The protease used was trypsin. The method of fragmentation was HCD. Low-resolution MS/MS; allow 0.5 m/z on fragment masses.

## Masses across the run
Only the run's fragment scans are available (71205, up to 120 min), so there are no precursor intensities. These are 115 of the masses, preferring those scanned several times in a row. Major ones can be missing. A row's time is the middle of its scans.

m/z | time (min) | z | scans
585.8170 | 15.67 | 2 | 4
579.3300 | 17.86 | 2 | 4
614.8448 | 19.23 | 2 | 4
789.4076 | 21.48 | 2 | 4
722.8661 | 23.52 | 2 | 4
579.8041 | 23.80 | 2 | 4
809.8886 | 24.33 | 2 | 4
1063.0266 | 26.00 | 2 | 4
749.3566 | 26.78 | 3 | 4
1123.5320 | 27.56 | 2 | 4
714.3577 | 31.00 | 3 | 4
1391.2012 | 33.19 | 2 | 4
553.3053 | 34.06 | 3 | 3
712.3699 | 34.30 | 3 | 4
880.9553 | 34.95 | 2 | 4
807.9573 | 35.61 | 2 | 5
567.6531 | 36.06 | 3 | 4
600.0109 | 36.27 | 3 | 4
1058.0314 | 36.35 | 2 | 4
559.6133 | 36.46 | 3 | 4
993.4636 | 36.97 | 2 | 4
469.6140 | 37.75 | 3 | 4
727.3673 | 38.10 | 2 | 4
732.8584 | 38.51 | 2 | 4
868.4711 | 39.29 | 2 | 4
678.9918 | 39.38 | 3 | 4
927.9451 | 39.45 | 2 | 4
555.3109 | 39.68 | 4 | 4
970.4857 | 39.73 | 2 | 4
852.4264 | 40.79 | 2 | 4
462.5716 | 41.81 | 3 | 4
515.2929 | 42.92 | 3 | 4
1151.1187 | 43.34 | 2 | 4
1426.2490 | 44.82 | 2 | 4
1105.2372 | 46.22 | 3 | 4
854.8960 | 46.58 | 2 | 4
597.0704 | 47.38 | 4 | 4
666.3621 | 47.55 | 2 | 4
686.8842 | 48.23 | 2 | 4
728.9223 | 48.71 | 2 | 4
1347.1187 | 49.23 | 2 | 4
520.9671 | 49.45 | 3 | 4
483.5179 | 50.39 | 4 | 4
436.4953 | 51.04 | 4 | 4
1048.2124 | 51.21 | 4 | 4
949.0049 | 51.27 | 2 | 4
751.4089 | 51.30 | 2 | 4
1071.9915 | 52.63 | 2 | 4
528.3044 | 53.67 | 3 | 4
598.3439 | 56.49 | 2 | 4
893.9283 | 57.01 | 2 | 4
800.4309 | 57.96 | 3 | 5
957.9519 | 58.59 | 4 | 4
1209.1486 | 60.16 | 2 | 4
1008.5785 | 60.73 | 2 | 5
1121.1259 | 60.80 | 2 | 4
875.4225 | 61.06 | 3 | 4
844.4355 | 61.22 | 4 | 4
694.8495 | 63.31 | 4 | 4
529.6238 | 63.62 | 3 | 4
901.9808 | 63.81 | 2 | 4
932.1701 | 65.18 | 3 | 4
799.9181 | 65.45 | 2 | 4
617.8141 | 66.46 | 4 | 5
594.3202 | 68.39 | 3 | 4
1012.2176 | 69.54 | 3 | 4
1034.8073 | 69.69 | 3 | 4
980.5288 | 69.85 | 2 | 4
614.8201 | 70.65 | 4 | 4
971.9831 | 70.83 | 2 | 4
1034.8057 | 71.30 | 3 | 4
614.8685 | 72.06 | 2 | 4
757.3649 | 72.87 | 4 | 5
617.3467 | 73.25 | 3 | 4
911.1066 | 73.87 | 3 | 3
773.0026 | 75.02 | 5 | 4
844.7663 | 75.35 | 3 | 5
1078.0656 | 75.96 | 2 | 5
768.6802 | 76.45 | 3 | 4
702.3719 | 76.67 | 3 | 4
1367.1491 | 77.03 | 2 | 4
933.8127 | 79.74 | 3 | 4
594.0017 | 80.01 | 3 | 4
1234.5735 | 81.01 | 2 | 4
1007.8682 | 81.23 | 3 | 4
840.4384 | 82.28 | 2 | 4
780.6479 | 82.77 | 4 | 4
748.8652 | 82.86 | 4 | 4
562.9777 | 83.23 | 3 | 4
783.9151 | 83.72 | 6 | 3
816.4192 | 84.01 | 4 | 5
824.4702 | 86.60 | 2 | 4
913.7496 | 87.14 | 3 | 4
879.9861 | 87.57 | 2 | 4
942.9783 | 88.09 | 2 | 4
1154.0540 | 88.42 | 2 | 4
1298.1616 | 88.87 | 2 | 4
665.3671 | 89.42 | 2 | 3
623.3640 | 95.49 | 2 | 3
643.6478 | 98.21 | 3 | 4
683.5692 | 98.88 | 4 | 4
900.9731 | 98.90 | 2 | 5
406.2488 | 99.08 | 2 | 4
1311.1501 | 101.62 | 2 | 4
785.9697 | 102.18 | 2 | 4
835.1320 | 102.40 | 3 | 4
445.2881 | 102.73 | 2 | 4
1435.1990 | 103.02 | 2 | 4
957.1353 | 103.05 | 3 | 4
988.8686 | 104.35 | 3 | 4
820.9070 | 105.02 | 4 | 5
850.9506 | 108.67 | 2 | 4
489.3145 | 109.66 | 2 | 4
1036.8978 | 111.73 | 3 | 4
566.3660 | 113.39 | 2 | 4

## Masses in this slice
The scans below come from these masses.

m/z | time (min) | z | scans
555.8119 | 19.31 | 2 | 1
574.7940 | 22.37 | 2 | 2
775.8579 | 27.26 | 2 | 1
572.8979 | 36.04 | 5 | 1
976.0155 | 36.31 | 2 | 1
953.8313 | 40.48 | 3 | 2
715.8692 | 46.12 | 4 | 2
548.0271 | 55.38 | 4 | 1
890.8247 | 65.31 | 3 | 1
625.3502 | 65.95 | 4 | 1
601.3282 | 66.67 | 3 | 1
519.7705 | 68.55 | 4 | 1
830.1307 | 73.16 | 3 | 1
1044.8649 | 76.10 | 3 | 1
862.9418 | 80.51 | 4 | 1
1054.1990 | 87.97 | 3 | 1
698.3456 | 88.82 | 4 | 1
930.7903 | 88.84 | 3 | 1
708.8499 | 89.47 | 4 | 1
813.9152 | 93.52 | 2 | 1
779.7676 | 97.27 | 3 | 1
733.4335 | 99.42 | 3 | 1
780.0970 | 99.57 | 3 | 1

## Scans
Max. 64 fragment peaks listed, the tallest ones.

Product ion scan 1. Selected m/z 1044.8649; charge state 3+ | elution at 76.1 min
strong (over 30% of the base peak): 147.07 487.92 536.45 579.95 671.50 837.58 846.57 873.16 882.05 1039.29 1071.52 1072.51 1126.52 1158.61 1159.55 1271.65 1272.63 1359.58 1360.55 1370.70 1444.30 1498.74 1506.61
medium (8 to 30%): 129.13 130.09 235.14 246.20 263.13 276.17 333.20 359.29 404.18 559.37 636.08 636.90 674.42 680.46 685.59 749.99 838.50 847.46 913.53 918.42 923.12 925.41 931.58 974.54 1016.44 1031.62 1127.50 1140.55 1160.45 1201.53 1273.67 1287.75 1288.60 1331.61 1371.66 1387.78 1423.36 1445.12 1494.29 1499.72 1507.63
Matches:
* SGEGMGIRLDNASAFQGAVISPHYDSLLVK	very high
Fragment ions:
- y10, 1158.61
- y9, 1071.52
- y11, 1271.65
- b17^2, 846.57
- b18^2, 882.05
- y11 13C, 1272.63
- y10 13C, 1159.55
- y9 13C, 1072.51
- b14, 1359.58
- y9^2, 536.45
- y8^2, 487.92
- b28^2, 1444.30
- y12, 1370.70
- y7 or b17-H2O^2, 837.58
- y14, 1498.74
- b15, 1506.61
- b14 13C, 1360.55
- y1, 147.07
- y10^2, 579.95
- y14 13C, 1499.72
- b27^2, 1387.78
- y2, 246.20
- b13, 1288.60
- b19^2, 931.58
- y12 13C, 1371.66
- b12, 1201.53
- b14^2, 680.46
- y8, 974.54
- b15 13C, 1507.63
- a14 or b26^2, 1331.61
- b21^2, 1031.62
- b10, 1016.44
- b27^3, 925.41
- y5, 559.37
- b25^2, 1287.75
- y1-NH3, 130.09
- y1-H2O, 129.13
- y10-H2O, 1140.55
- y14^2, 749.99
- y6, 674.42
- y17^2, 923.12
- y3, 359.29

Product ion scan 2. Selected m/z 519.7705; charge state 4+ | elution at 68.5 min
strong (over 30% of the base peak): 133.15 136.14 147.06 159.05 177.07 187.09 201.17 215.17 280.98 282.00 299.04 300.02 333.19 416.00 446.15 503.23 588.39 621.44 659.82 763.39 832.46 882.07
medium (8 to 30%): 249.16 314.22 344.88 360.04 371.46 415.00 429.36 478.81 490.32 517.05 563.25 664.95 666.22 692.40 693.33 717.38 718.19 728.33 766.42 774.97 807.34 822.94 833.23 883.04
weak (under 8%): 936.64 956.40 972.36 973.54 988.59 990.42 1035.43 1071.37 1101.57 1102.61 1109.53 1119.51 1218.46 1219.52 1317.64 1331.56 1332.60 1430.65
Matches:
* VDVVDDKRNPMDFVLWK	very high
Fragment ions:
- a2, 187.09
- y16^3, 659.82
- b2, 215.17
- y14^2, 882.07
- y13^2, 832.46
- Imm-W, 159.05
- y2, 333.19
- y15^3, 621.44
- y1, 147.06
- y14^3, 588.39
- y3, 446.15
- y11^2, 717.38
- y12^3, 517.05
- b3, 314.22
- y6, 807.34
- y5, 692.40
- y11^3, 478.81
- y3-NH3, 429.36
- y12^2, 774.97
- y8, 1035.43
- b16-H2O^2, 956.40

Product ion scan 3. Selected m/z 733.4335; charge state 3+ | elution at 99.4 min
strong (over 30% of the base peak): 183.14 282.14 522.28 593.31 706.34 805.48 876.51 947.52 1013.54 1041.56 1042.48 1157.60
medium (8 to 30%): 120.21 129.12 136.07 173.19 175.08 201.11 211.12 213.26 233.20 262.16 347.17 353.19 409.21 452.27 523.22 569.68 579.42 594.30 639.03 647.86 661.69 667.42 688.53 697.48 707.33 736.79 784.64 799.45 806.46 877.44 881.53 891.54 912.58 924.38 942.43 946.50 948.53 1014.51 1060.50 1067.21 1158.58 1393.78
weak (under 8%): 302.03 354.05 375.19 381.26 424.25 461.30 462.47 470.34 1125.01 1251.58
Matches:
* FGGIPRQVSVPLAAVLAIYAR	very high
Fragment ions:
- b10, 1041.56
- y6, 706.34
- y9, 947.52
- y5, 593.31
- y11, 1157.60
- y8, 876.51
- b10 13C, 1042.48
- y7, 805.48
- y4, 522.28
- b14^2, 697.48
- y9 13C, 948.53
- y6 13C, 707.33
- y11 13C, 1158.58
- y17^2, 912.58
- y11^2, 579.42
- y8 13C, 877.44
- b9, 942.43
- b13^2, 661.69
- y5 13C, 594.30
- a4, 347.17
- y1, 175.08
- y10, 1060.50
- Imm-Y, 136.07
- y3, 409.21
- b3, 262.16
- y7 13C, 806.46
- b11^2, 569.68
- y4 13C, 523.22
- b14, 1393.78
- b4, 375.19
- b12, 1251.58

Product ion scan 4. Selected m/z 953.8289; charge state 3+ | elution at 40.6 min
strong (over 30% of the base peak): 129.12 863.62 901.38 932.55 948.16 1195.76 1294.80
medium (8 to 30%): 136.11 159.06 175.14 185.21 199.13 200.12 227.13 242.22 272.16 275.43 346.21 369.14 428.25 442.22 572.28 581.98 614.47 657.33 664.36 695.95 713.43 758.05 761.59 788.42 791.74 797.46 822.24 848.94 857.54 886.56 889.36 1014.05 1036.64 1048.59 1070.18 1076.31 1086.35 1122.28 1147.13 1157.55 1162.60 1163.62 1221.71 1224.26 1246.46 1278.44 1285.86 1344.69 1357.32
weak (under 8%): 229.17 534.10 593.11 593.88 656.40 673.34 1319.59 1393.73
Matches:
* SALPTPHEIRNHLDDYVIGQEQAKK	very high
Fragment ions:
- y22^2, 1294.80
- y20^2, 1195.76
- y22^3, 863.62
- y8 or y23^3, 901.38
- y1-H2O, 129.12
- precursor-H2O^3, 948.16
- y21^2, 1246.46
- y20^3, 797.46
- b15^2, 848.94
- y10, 1163.62
- y7, 788.42
- b18^2, 1036.64
- b3, 272.16
- b2, 159.06
- y19^2, 1147.13
- y17^2, 1014.05
- Imm-Y, 136.11
- b24^2, 1357.32
- y6-H2O or y18-H2O^3, 713.43
- b4, 369.14
- b4^2, 185.21
- y3, 346.21
- a5, 442.22
- y12, 1393.73

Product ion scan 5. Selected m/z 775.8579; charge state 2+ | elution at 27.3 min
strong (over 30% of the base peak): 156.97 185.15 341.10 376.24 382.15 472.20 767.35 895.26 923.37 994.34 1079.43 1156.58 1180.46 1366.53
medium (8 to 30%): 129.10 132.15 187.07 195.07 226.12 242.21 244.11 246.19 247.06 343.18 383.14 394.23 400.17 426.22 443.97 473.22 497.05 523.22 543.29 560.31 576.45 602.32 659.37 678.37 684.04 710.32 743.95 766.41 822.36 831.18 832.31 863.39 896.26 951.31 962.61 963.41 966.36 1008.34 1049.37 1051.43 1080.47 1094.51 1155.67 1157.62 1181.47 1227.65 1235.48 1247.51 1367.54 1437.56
Matches:
* LAGEGEAGEHGAPAGDL	very high
Fragment ions:
- y5, 472.20
- b12, 1079.43
- a2, 156.97
- b2, 185.15
- y15, 1366.53
- y11, 994.34
- y13, 1180.46
- y10, 923.37
- b3, 242.21
- b16^2 or y16-H2O^2, 710.32
- b12 13C, 1080.47
- y13 13C, 1181.47
- a4, 343.18
- a12, 1051.43
- y1, 132.15
- y5 13C, 473.22
- y2, 247.06
- b11, 1008.34
- b10, 951.31
- b14, 1247.51
- y15^2, 684.04
- a5, 400.17
- y15 13C, 1367.54
- y16, 1437.56
- y6, 543.29

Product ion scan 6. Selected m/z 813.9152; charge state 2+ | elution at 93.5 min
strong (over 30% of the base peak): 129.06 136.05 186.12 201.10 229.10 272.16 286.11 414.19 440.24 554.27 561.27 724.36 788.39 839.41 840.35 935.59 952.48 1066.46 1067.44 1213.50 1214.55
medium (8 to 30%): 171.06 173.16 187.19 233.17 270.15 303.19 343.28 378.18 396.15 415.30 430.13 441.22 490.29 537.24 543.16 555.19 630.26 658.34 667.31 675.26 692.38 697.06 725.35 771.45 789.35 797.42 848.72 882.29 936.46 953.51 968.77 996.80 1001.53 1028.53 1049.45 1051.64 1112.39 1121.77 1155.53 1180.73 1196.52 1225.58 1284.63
Matches:
* (+27.99)-SLGQFNLDGINPAPR	low
* S(+27.99)LGQFNLDGINPAPR	low
These differ only in where the modification sits.
Fragment ions (best match):
- y4, 440.24
- y5, 554.27
- y8, 839.41
- b3, 286.11
- y10, 1066.46
- y7, 724.36
- y11, 1213.50
- y2, 272.16
- y9, 952.48
- b2, 229.10
- b4, 414.19
- y11 13C, 1214.55
- y10 13C, 1067.44
- a2, 201.10
- y8 13C, 840.35
- b7, 788.39
- b5, 561.27
- y7 13C, 725.35
- b12, 1284.63
- y9 13C, 953.51
- y5 13C, 555.19
- b4-H2O, 396.15
- y4 13C, 441.22
- b6-NH3, 658.34
- b7 13C, 789.35
- y6, 667.31
- y3, 343.28
- b5-H2O, 543.16
- y5-NH3, 537.24
- b4 13C, 415.30
- b6, 675.26

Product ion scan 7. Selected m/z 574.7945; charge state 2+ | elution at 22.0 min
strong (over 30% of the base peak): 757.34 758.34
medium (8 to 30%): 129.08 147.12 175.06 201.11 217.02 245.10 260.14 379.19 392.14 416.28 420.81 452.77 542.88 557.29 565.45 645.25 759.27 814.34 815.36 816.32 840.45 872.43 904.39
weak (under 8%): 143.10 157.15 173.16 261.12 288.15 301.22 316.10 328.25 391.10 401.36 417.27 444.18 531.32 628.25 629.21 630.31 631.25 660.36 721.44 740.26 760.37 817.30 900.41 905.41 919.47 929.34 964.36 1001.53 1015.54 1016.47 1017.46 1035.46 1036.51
Matches:
* MLM(+15.99)PEDKIR	very high
Fragment ions:
- y6, 757.34
- y6 13C, 758.34
- a2, 217.02
- y7^2, 452.77
- b2, 245.10
- b3, 392.14
- y7, 904.39
- y1, 175.06
- y3, 416.28
- y6^2, 379.19
- y1-H2O, 157.15
- y4, 531.32
- y7 13C, 905.41
- y2, 288.15
- y3 13C, 417.27
- y6-NH3, 740.26
- y5, 660.36

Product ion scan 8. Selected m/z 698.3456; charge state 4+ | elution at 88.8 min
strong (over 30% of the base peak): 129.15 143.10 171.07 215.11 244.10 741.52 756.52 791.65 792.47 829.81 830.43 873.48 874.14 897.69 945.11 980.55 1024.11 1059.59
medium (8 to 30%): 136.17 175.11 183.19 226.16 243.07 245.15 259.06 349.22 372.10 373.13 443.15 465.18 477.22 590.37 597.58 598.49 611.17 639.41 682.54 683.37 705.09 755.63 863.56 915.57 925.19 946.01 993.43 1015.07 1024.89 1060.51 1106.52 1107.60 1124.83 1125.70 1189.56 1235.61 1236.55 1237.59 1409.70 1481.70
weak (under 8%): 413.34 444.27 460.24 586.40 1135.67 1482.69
Matches:
* GLIEEMASAYEDPKEVIEFYSKNK	high
Fragment ions:
- y22^3, 874.14
- a2, 143.10
- y17^2, 1024.11
- b2, 171.07
- y18^2, 1059.59
- y15^2, 945.11
- y1-H2O, 129.15
- y12^2, 741.52
- y16^2, 980.55
- y2-H2O, 243.07
- y14^2, 863.56
- y17^3, 683.37
- Imm-Y, 136.17
- y7, 915.57
- y20^2, 1189.56
- y17-H2O^2, 1015.07
- y5, 639.41
- y12, 1481.70
- b4, 413.34
- y12 13C, 1482.69

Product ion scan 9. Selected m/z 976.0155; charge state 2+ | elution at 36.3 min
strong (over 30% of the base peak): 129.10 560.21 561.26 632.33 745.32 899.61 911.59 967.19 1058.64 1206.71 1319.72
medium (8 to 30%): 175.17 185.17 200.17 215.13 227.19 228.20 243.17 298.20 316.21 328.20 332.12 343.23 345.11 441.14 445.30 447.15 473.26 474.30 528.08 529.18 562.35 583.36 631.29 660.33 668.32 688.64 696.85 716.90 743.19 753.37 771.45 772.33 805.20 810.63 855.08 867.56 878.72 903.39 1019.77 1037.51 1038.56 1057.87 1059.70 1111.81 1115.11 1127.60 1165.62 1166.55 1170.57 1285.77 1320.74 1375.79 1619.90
Matches: no peptide assigned

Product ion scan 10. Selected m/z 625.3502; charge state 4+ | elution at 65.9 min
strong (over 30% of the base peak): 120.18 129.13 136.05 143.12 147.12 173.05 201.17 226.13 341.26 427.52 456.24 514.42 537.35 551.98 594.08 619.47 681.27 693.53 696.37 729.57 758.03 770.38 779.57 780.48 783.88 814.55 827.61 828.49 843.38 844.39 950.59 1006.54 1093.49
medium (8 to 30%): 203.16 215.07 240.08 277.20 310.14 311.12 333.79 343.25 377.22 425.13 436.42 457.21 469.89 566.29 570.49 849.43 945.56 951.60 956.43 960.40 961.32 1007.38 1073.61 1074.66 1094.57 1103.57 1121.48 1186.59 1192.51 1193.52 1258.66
Matches:
* IRMLQQTIEQALLEQGRITEK	very high
Fragment ions:
- y13^2, 758.03
- y1-H2O, 129.13
- y14^2, 814.55
- y10^2, 594.08
- y12^2, 693.53
- b6 or b13^2, 770.38
- y1, 147.12
- b4, 514.42
- b3^2, 201.17
- b7^2, 436.42
- y9, 1073.61
- y3, 377.22
- y9 13C, 1074.66
- y8, 960.40
- y20^2, 1193.52
- b19-NH3^2 or b19-H2O^2, 1103.57
- y10, 1186.59

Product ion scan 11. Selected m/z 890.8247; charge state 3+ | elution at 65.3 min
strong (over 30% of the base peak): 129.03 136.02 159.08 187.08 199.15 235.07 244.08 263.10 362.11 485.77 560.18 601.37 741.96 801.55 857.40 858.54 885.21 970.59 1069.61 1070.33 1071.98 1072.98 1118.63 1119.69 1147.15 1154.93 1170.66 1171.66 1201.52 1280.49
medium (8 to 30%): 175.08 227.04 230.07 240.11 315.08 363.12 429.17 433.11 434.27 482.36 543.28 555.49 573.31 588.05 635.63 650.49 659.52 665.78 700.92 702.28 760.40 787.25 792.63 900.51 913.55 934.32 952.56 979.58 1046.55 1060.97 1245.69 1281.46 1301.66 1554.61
Matches:
* RVGETLMIGDEVTVTVLGVKGNQVR	very high
Fragment ions:
- y10, 1069.61
- y8 or y16^2, 857.40
- y9, 970.59
- a1, 129.03
- b11^2, 601.37
- b15^2, 801.55
- y9^2, 485.77
- b11, 1201.52
- y11, 1170.66
- b14-H2O^2, 741.96
- b15-H2O^2, 792.63
- y8^2, 429.17
- b7, 787.25
- y1, 175.08
- y5, 573.31
- b8, 900.51
- y9-H2O, 952.56
- y12^2, 635.63
- b5, 543.28

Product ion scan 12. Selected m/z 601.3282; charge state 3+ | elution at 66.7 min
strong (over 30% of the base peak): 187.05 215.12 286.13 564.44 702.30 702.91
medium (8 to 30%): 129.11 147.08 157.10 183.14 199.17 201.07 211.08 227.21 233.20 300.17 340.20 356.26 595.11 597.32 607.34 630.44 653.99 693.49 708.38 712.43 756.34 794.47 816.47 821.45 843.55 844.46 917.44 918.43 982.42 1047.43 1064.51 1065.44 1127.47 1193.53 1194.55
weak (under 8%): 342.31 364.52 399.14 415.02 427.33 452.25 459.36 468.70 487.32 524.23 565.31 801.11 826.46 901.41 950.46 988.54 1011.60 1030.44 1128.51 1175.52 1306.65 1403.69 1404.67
Matches:
* DVALPLEFTDAAANKVK	very high
Fragment ions:
- a2, 187.05
- y13^2, 702.30
- b2, 215.12
- b3, 286.13
- y1-H2O, 129.11
- y10, 1064.51
- y11, 1193.53
- y15^2, 794.47
- y9, 917.44
- y8, 816.47
- y13-H2O^2, 693.49
- y1, 147.08
- y12^2, 653.99
- y11 13C, 1194.55
- y9 13C, 918.43
- y6, 630.44
- y16^2, 844.46
- y3-H2O, 356.26
- y11^2, 597.32
- y10 13C, 1065.44
- y12, 1306.65
- y9^2, 459.36
- b4, 399.14
- y13^3, 468.70
- y13 13C, 1404.67
- y13, 1403.69
- y11-H2O, 1175.52

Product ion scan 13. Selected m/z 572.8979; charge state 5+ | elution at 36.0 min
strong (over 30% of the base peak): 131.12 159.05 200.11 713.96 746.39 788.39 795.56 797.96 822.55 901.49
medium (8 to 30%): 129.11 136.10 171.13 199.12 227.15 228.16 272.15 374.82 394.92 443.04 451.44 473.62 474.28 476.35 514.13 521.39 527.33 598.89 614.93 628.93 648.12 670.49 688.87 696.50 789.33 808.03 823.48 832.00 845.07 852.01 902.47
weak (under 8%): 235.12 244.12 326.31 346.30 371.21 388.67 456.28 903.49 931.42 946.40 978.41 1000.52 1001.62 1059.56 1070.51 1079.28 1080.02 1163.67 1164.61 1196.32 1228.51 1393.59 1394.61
Relative to scan 4, the neutral mass is about 0.99 Da heavier. Shared peaks include that scan's b2, b3, y3, y7, y10, y12 and y20^3.
Matches:
* SALPTPHEIR(+0.98)NHLDDYVIGQEQAKK	moderate
* SALPTPHEIRN(+0.98)HLDDYVIGQEQAKK	very low
These differ only in where the modification sits.
Fragment ions (best match):
- y7, 788.39
- y20^3, 797.96
- y8, 901.49
- b2, 159.05
- a2, 131.12
- y14^2, 822.55
- y7 13C, 789.33
- y8 13C, 902.47
- y1-H2O, 129.11
- y8^2, 451.44
- Imm-Y, 136.10
- b3, 272.15
- y4, 474.28
- y7^2, 394.92
- b9^2, 473.62
- a3, 244.12
- y9, 1000.52
- y3, 346.30
- b16^2, 931.42
- y4-H2O, 456.28
- b9, 946.40
- y12, 1393.59
- y18^2, 1079.28
- y10, 1163.67
- y9 13C, 1001.62
- y12 13C, 1394.61
- y10 13C, 1164.61

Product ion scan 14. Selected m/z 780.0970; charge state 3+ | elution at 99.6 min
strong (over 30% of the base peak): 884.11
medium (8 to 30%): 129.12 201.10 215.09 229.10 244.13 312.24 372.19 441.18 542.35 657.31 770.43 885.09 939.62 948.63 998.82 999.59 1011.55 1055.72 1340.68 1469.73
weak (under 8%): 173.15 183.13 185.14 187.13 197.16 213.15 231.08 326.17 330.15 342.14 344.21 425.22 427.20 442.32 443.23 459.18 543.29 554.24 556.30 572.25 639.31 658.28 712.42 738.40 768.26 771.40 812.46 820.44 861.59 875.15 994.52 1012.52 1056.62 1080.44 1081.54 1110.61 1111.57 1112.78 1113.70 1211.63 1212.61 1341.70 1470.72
Matches:
* IDITEPSIEETVQIIN(+0.98)GLKPK	very high
Fragment ions:
- y16^2, 884.11
- b2, 229.10
- y18^2, 998.82
- y2, 244.13
- a2, 201.10
- y5, 542.35
- y17^2, 948.63
- y9, 1011.55
- y6, 657.31
- y1-H2O, 129.12
- y7, 770.43
- y17-H2O^2, 939.62
- y12, 1340.68
- y3, 372.19
- y19^2, 1055.72
- y13, 1469.73
- y10, 1110.61
- y11, 1211.63
- y9 13C, 1012.52
- b4-H2O, 425.22
- b3, 342.14
- y11 13C, 1212.61
- y13 13C, 1470.72
- y5 13C, 543.29
- b4, 443.23
- y12 13C, 1341.70
- b5-H2O, 554.24
- y7 13C, 771.40
- b7-H2O, 738.40
- y6-H2O, 639.31
- y10 13C, 1111.57
- y9-NH3, 994.52
- y6 13C, 658.28
- b5, 572.25

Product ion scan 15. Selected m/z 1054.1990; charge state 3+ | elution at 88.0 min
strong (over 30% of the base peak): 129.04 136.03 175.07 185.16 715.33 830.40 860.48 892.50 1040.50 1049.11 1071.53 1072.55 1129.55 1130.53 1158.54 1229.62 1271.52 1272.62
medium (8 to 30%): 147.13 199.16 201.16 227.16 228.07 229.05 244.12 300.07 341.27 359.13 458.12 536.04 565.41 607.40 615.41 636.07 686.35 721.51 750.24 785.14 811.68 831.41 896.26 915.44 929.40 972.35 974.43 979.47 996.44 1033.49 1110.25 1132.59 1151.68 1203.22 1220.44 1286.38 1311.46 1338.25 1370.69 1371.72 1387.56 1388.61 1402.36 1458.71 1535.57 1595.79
Matches: none found

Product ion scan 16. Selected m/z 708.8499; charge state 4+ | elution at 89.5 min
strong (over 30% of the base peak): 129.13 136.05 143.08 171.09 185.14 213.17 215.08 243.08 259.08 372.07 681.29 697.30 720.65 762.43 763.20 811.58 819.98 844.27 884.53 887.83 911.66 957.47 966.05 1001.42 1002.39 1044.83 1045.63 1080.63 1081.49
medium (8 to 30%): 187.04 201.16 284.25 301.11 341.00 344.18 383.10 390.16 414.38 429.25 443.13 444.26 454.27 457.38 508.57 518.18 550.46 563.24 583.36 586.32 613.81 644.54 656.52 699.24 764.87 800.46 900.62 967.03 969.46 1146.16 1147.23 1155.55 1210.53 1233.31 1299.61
Relative to scan 8, this peptide measures about 42.02 Da heavier. The peaks in common include that scan's b2. Moved by the same mass, divided by the ion's charge: that scan's y5 to 681.29, y7 to 957.47, y12^2 to 762.43, y14^2 to 884.53, y15^2 to 966.05.
Matches:
* GLIEEMASAYEDPKEVIEFYSK(+42.01)NK	high
Fragment ions:
- y15^2, 966.05
- y12^2, 762.43
- a2, 143.08
- y18^2, 1080.63
- y17^2, 1044.83
- b2, 171.09
- y2-H2O, 243.08
- y17^3, 697.30
- y14^2, 884.53
- Imm-Y, 136.05
- y13^2, 819.98
- y16^2, 1001.42
- y7, 957.47
- y1-H2O, 129.13
- y5, 681.29
- b3, 284.25
- y19^2, 1146.16
- y15^3, 644.54
- y20^2, 1210.53
- y4, 518.18

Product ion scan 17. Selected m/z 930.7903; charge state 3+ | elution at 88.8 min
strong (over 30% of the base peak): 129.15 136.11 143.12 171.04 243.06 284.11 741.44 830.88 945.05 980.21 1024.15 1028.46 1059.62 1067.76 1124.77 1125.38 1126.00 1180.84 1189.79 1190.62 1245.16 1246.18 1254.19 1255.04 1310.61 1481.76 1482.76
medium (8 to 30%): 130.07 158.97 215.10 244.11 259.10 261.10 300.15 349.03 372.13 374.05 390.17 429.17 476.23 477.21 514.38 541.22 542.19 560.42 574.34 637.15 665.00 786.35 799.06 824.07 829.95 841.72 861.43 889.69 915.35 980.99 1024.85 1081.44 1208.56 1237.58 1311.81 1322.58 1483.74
Same neutral mass as scan 8, at another charge and at about the same time. Shared peaks include scan 8's y7, y12, y12^2, y15^2, y16^2, y17^2, y18^2 and y20^2.
Matches:
* GLIEEMASAYEDPKEVIEFYSKNK	very high
Fragment ions:
- y18^2, 1059.62
- y21^2, 1254.19
- y17^2, 1024.15
- y20^2, 1189.79
- y19^2, 1125.38
- y1-H2O, 129.15
- y12, 1481.76
- y12^2, 741.44
- y2-H2O, 243.06
- Imm-Y, 136.11
- y12 13C, 1482.76
- a2, 143.12
- b3, 284.11
- b2, 171.04
- y15^2, 945.05
- y22^2, 1310.61
- y16^2, 980.21
- y8, 1028.46
- b23^2, 1322.58
- y7, 915.35
- y2, 261.10
- y3-NH3, 372.13
- y4, 476.23
- y6, 786.35
- b5, 542.19
- y13^2, 799.06

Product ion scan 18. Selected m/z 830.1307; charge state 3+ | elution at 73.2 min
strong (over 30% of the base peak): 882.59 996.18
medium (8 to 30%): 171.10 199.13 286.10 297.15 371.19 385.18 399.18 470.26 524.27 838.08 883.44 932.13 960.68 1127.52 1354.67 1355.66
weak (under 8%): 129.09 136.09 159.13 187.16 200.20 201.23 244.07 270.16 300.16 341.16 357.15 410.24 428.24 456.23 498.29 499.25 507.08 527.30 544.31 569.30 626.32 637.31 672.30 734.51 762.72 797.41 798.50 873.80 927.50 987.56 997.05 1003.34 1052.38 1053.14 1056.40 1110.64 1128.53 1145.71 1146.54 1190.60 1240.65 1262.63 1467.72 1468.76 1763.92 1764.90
Matches:
* VVADIAGVPAQINIAEVRKPELDA	very high
Fragment ions:
- y16^2, 882.59
- y19^2, 996.18
- b2, 199.13
- a2, 171.10
- y18^2, 960.68
- b4, 385.18
- y10, 1127.52
- a5, 470.26
- y12, 1354.67
- y17^2, 932.13
- y12 13C, 1355.66
- y22^2, 1145.71
- y8, 927.50
- y16, 1763.92
- y14^2, 798.50
- y3-H2O, 300.16
- y10 13C, 1128.53
- y13, 1467.72
- y5, 544.31
- a4, 357.15
- y16 13C, 1764.90
- b5, 498.29
- b7, 626.32
- b3, 270.16
- y9, 1056.40
- y13 13C, 1468.76
- b6, 569.30
- y11, 1240.65
- y13^2, 734.51
- y6, 672.30

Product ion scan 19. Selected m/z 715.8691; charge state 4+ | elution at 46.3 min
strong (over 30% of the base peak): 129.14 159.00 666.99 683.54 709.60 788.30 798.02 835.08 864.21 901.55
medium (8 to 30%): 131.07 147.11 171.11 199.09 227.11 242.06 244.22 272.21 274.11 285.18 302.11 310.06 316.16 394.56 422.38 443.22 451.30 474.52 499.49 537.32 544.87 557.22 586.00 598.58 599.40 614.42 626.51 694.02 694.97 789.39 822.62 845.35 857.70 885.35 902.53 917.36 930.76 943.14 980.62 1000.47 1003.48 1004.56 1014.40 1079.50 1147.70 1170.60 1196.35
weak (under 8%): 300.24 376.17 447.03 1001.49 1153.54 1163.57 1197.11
Compared with scan 4, the neutral mass is about 0.98 Da heavier. Recurring here: that scan's b2, b3, y7, y10 and y17^2.
Matches:
* SALPTPHEIRN(+0.98)HLDDYVIGQEQAKK	moderate
* SALPTPHEIR(+0.98)NHLDDYVIGQEQAKK	very low
These differ only in where the modification sits.
Fragment ions (best match):
- y22^3, 864.21
- y20^3, 798.02
- y8, 901.55
- y7, 788.30
- b2, 159.00
- y1-H2O, 129.14
- y20^2, 1196.35
- y7 13C, 789.39
- y8 13C, 902.53
- y14^2, 822.62
- b3, 272.21
- a2, 131.07
- b17^2, 980.62
- y1, 147.11
- y9, 1000.47
- a3, 244.22
- y19^2, 1147.70
- y18^2, 1079.50
- y8^2, 451.30
- y17^2, 1014.40
- y9 13C, 1001.49
- y10, 1163.57

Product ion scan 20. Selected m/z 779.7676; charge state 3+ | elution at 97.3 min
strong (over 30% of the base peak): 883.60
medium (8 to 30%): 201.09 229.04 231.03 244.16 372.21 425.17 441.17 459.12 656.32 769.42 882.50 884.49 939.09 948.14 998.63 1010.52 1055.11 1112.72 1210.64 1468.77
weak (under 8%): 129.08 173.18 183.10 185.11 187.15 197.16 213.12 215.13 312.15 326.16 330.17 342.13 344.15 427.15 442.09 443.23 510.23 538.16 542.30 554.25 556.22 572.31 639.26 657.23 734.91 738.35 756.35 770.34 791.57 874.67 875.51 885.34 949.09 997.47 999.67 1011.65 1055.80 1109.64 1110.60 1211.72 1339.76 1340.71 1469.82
Compared with scan 14, the neutral mass is about 0.99 Da lighter. The peaks in common include that scan's b3, b4, b5, y2, y3, y5, y17^2 and y18^2.
Matches:
* IDITEPSIEETVQIINGLKPK	very high
Fragment ions:
- y16^2, 883.60
- y18^2, 998.63
- b2, 229.04
- y2, 244.16
- a2, 201.09
- y17^2, 948.14
- y9, 1010.52
- y7, 769.42
- y3, 372.21
- y17-H2O^2, 939.09
- y11, 1210.64
- y13, 1468.77
- y20^2, 1112.72
- y19^2, 1055.11
- b4-H2O, 425.17
- y6, 656.32
- y8, 882.50
- y1-H2O, 129.08
- y12, 1339.76
- y6-NH3, 639.26
- y9 13C, 1011.65
- y10, 1109.64
- b4, 443.23
- y13 13C, 1469.82
- b7-H2O, 738.35
- y11 13C, 1211.72
- y10 13C, 1110.60
- b5, 572.31
- y13^2, 734.91
- y5, 542.30
- y14^2, 791.57
- b3, 342.13
- y12 13C, 1340.71
- b5-H2O, 554.25
- y7 13C, 770.34
- b7, 756.35

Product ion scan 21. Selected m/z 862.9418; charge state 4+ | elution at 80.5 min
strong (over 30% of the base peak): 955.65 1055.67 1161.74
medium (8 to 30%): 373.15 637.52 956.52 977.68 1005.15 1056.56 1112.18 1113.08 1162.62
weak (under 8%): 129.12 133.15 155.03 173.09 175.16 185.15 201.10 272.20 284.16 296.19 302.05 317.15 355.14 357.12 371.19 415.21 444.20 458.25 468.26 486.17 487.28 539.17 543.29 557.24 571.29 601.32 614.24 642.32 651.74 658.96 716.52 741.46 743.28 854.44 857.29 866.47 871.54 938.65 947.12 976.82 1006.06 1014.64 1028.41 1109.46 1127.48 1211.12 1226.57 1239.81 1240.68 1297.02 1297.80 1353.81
Matches:
* ATEALAGELDGVVITVPAYFDDAQRQGTKDAAR	very high
Fragment ions:
- y17^2, 955.65
- y21^2, 1161.74
- y19^2, 1055.67
- y20^2, 1112.18
- y17^3, 637.52
- y18^2, 1005.15
- b4, 373.15
- b5, 486.17
- b5-H2O, 468.26
- y23^2, 1239.81
- y12^2, 658.96
- b6, 557.24
- b12, 1127.48
- y3, 317.15
- b3, 302.05
- b2, 173.09
- y15^2, 871.54
- b7, 614.24
- y11^2, 601.32
- b3-H2O, 284.16
- b6-H2O, 539.17
- y22^2, 1211.12
- a5, 458.25
- b13, 1226.57
- y24^2, 1297.02
- b11, 1028.41
- y1, 175.16
- b12-H2O, 1109.46
- b8, 743.28
- b18^2, 854.44
- b4-H2O, 355.14
- b2-H2O, 155.03
- y5-NH3, 543.29
- b5 13C, 487.28

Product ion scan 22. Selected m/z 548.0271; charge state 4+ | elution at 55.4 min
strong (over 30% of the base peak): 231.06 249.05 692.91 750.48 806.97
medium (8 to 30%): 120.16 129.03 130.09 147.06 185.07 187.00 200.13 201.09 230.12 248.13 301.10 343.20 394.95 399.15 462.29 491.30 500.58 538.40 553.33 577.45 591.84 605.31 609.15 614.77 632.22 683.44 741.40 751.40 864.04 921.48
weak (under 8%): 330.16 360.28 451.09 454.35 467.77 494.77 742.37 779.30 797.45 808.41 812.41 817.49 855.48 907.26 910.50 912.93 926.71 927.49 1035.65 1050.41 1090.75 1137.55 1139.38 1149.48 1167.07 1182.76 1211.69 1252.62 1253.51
Matches:
* EFADNLDSDFKVRQYLTK	very high
Fragment ions:
- y12^2, 750.48
- y2-NH3, 231.06
- y11^2, 692.91
- y13^2, 806.97
- a2, 249.05
- Imm-F, 120.16
- y2-H2O, 230.12
- y1-H2O, 129.03
- y3-H2O, 343.20
- y1, 147.06
- y9^2, 591.84
- y12-H2O^2, 741.40
- y15^3, 614.77
- y14^2, 864.04
- y9^3, 394.95
- b5 or b10^2, 577.45
- y11^3, 462.29
- y2, 248.13
- y13^3, 538.40
- y15^2, 921.48
- y6, 808.41
- y7^2, 454.35
- b3-H2O, 330.16
- y8, 1035.65
- y9, 1182.76

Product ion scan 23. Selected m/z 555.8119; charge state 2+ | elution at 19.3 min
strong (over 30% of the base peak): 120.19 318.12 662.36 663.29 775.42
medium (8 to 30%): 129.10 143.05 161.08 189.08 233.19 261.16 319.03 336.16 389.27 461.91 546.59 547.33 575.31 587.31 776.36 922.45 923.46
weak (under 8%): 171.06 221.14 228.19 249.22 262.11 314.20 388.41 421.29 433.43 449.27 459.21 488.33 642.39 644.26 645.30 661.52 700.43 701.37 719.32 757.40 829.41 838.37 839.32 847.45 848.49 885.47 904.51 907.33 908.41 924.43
Matches:
* STFISSVKGKG	very high
Fragment ions:
- y7, 662.36
- b3-H2O, 318.12
- y8, 775.42
- Imm-F, 120.19
- y7 13C, 663.29
- y9, 922.45
- y9^2, 461.91
- b3, 336.16
- b2, 189.08
- y3, 261.16
- y6, 575.31
- a2, 161.08
- y8 13C, 776.36
- y4, 389.27
- y9 13C, 923.46
- precursor-H2O^2, 546.59
- b2-H2O, 171.06
- y8^2, 388.41
- y5, 488.33
- b4, 449.27
- a4, 421.29
- y7-H2O, 644.26
- y8-H2O, 757.40
- y9-H2O, 904.51

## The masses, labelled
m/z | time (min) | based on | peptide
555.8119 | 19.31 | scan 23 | STFISSVKGKG
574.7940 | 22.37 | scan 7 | MLM(+15.99)PEDKIR
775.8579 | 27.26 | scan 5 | LAGEGEAGEHGAPAGDL
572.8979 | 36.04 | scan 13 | SALPTPHEIR(+0.98)NHLDDYVIGQEQAKK (site uncertain)
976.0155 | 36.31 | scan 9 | not assigned
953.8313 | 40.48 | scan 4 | SALPTPHEIRNHLDDYVIGQEQAKK
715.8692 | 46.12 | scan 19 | SALPTPHEIRN(+0.98)HLDDYVIGQEQAKK (site uncertain)
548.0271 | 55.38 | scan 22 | EFADNLDSDFKVRQYLTK
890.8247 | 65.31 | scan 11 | RVGETLMIGDEVTVTVLGVKGNQVR
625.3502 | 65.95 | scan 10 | IRMLQQTIEQALLEQGRITEK
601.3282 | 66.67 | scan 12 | DVALPLEFTDAAANKVK
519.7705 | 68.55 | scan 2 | VDVVDDKRNPMDFVLWK
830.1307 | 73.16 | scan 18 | VVADIAGVPAQINIAEVRKPELDA
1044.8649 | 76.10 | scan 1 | SGEGMGIRLDNASAFQGAVISPHYDSLLVK
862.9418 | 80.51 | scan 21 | ATEALAGELDGVVITVPAYFDDAQRQGTKDAAR
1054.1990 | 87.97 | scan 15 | not assigned
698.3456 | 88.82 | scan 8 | GLIEEMASAYEDPKEVIEFYSKNK
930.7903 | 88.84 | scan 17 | GLIEEMASAYEDPKEVIEFYSKNK
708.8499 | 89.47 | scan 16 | GLIEEMASAYEDPKEVIEFYSK(+42.01)NK
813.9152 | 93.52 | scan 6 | (+27.99)-SLGQFNLDGINPAPR (only a guess)
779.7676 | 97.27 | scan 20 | IDITEPSIEETVQIINGLKPK
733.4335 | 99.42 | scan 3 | FGGIPRQVSVPLAAVLAIYAR
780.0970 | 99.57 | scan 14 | IDITEPSIEETVQIIN(+0.98)GLKPK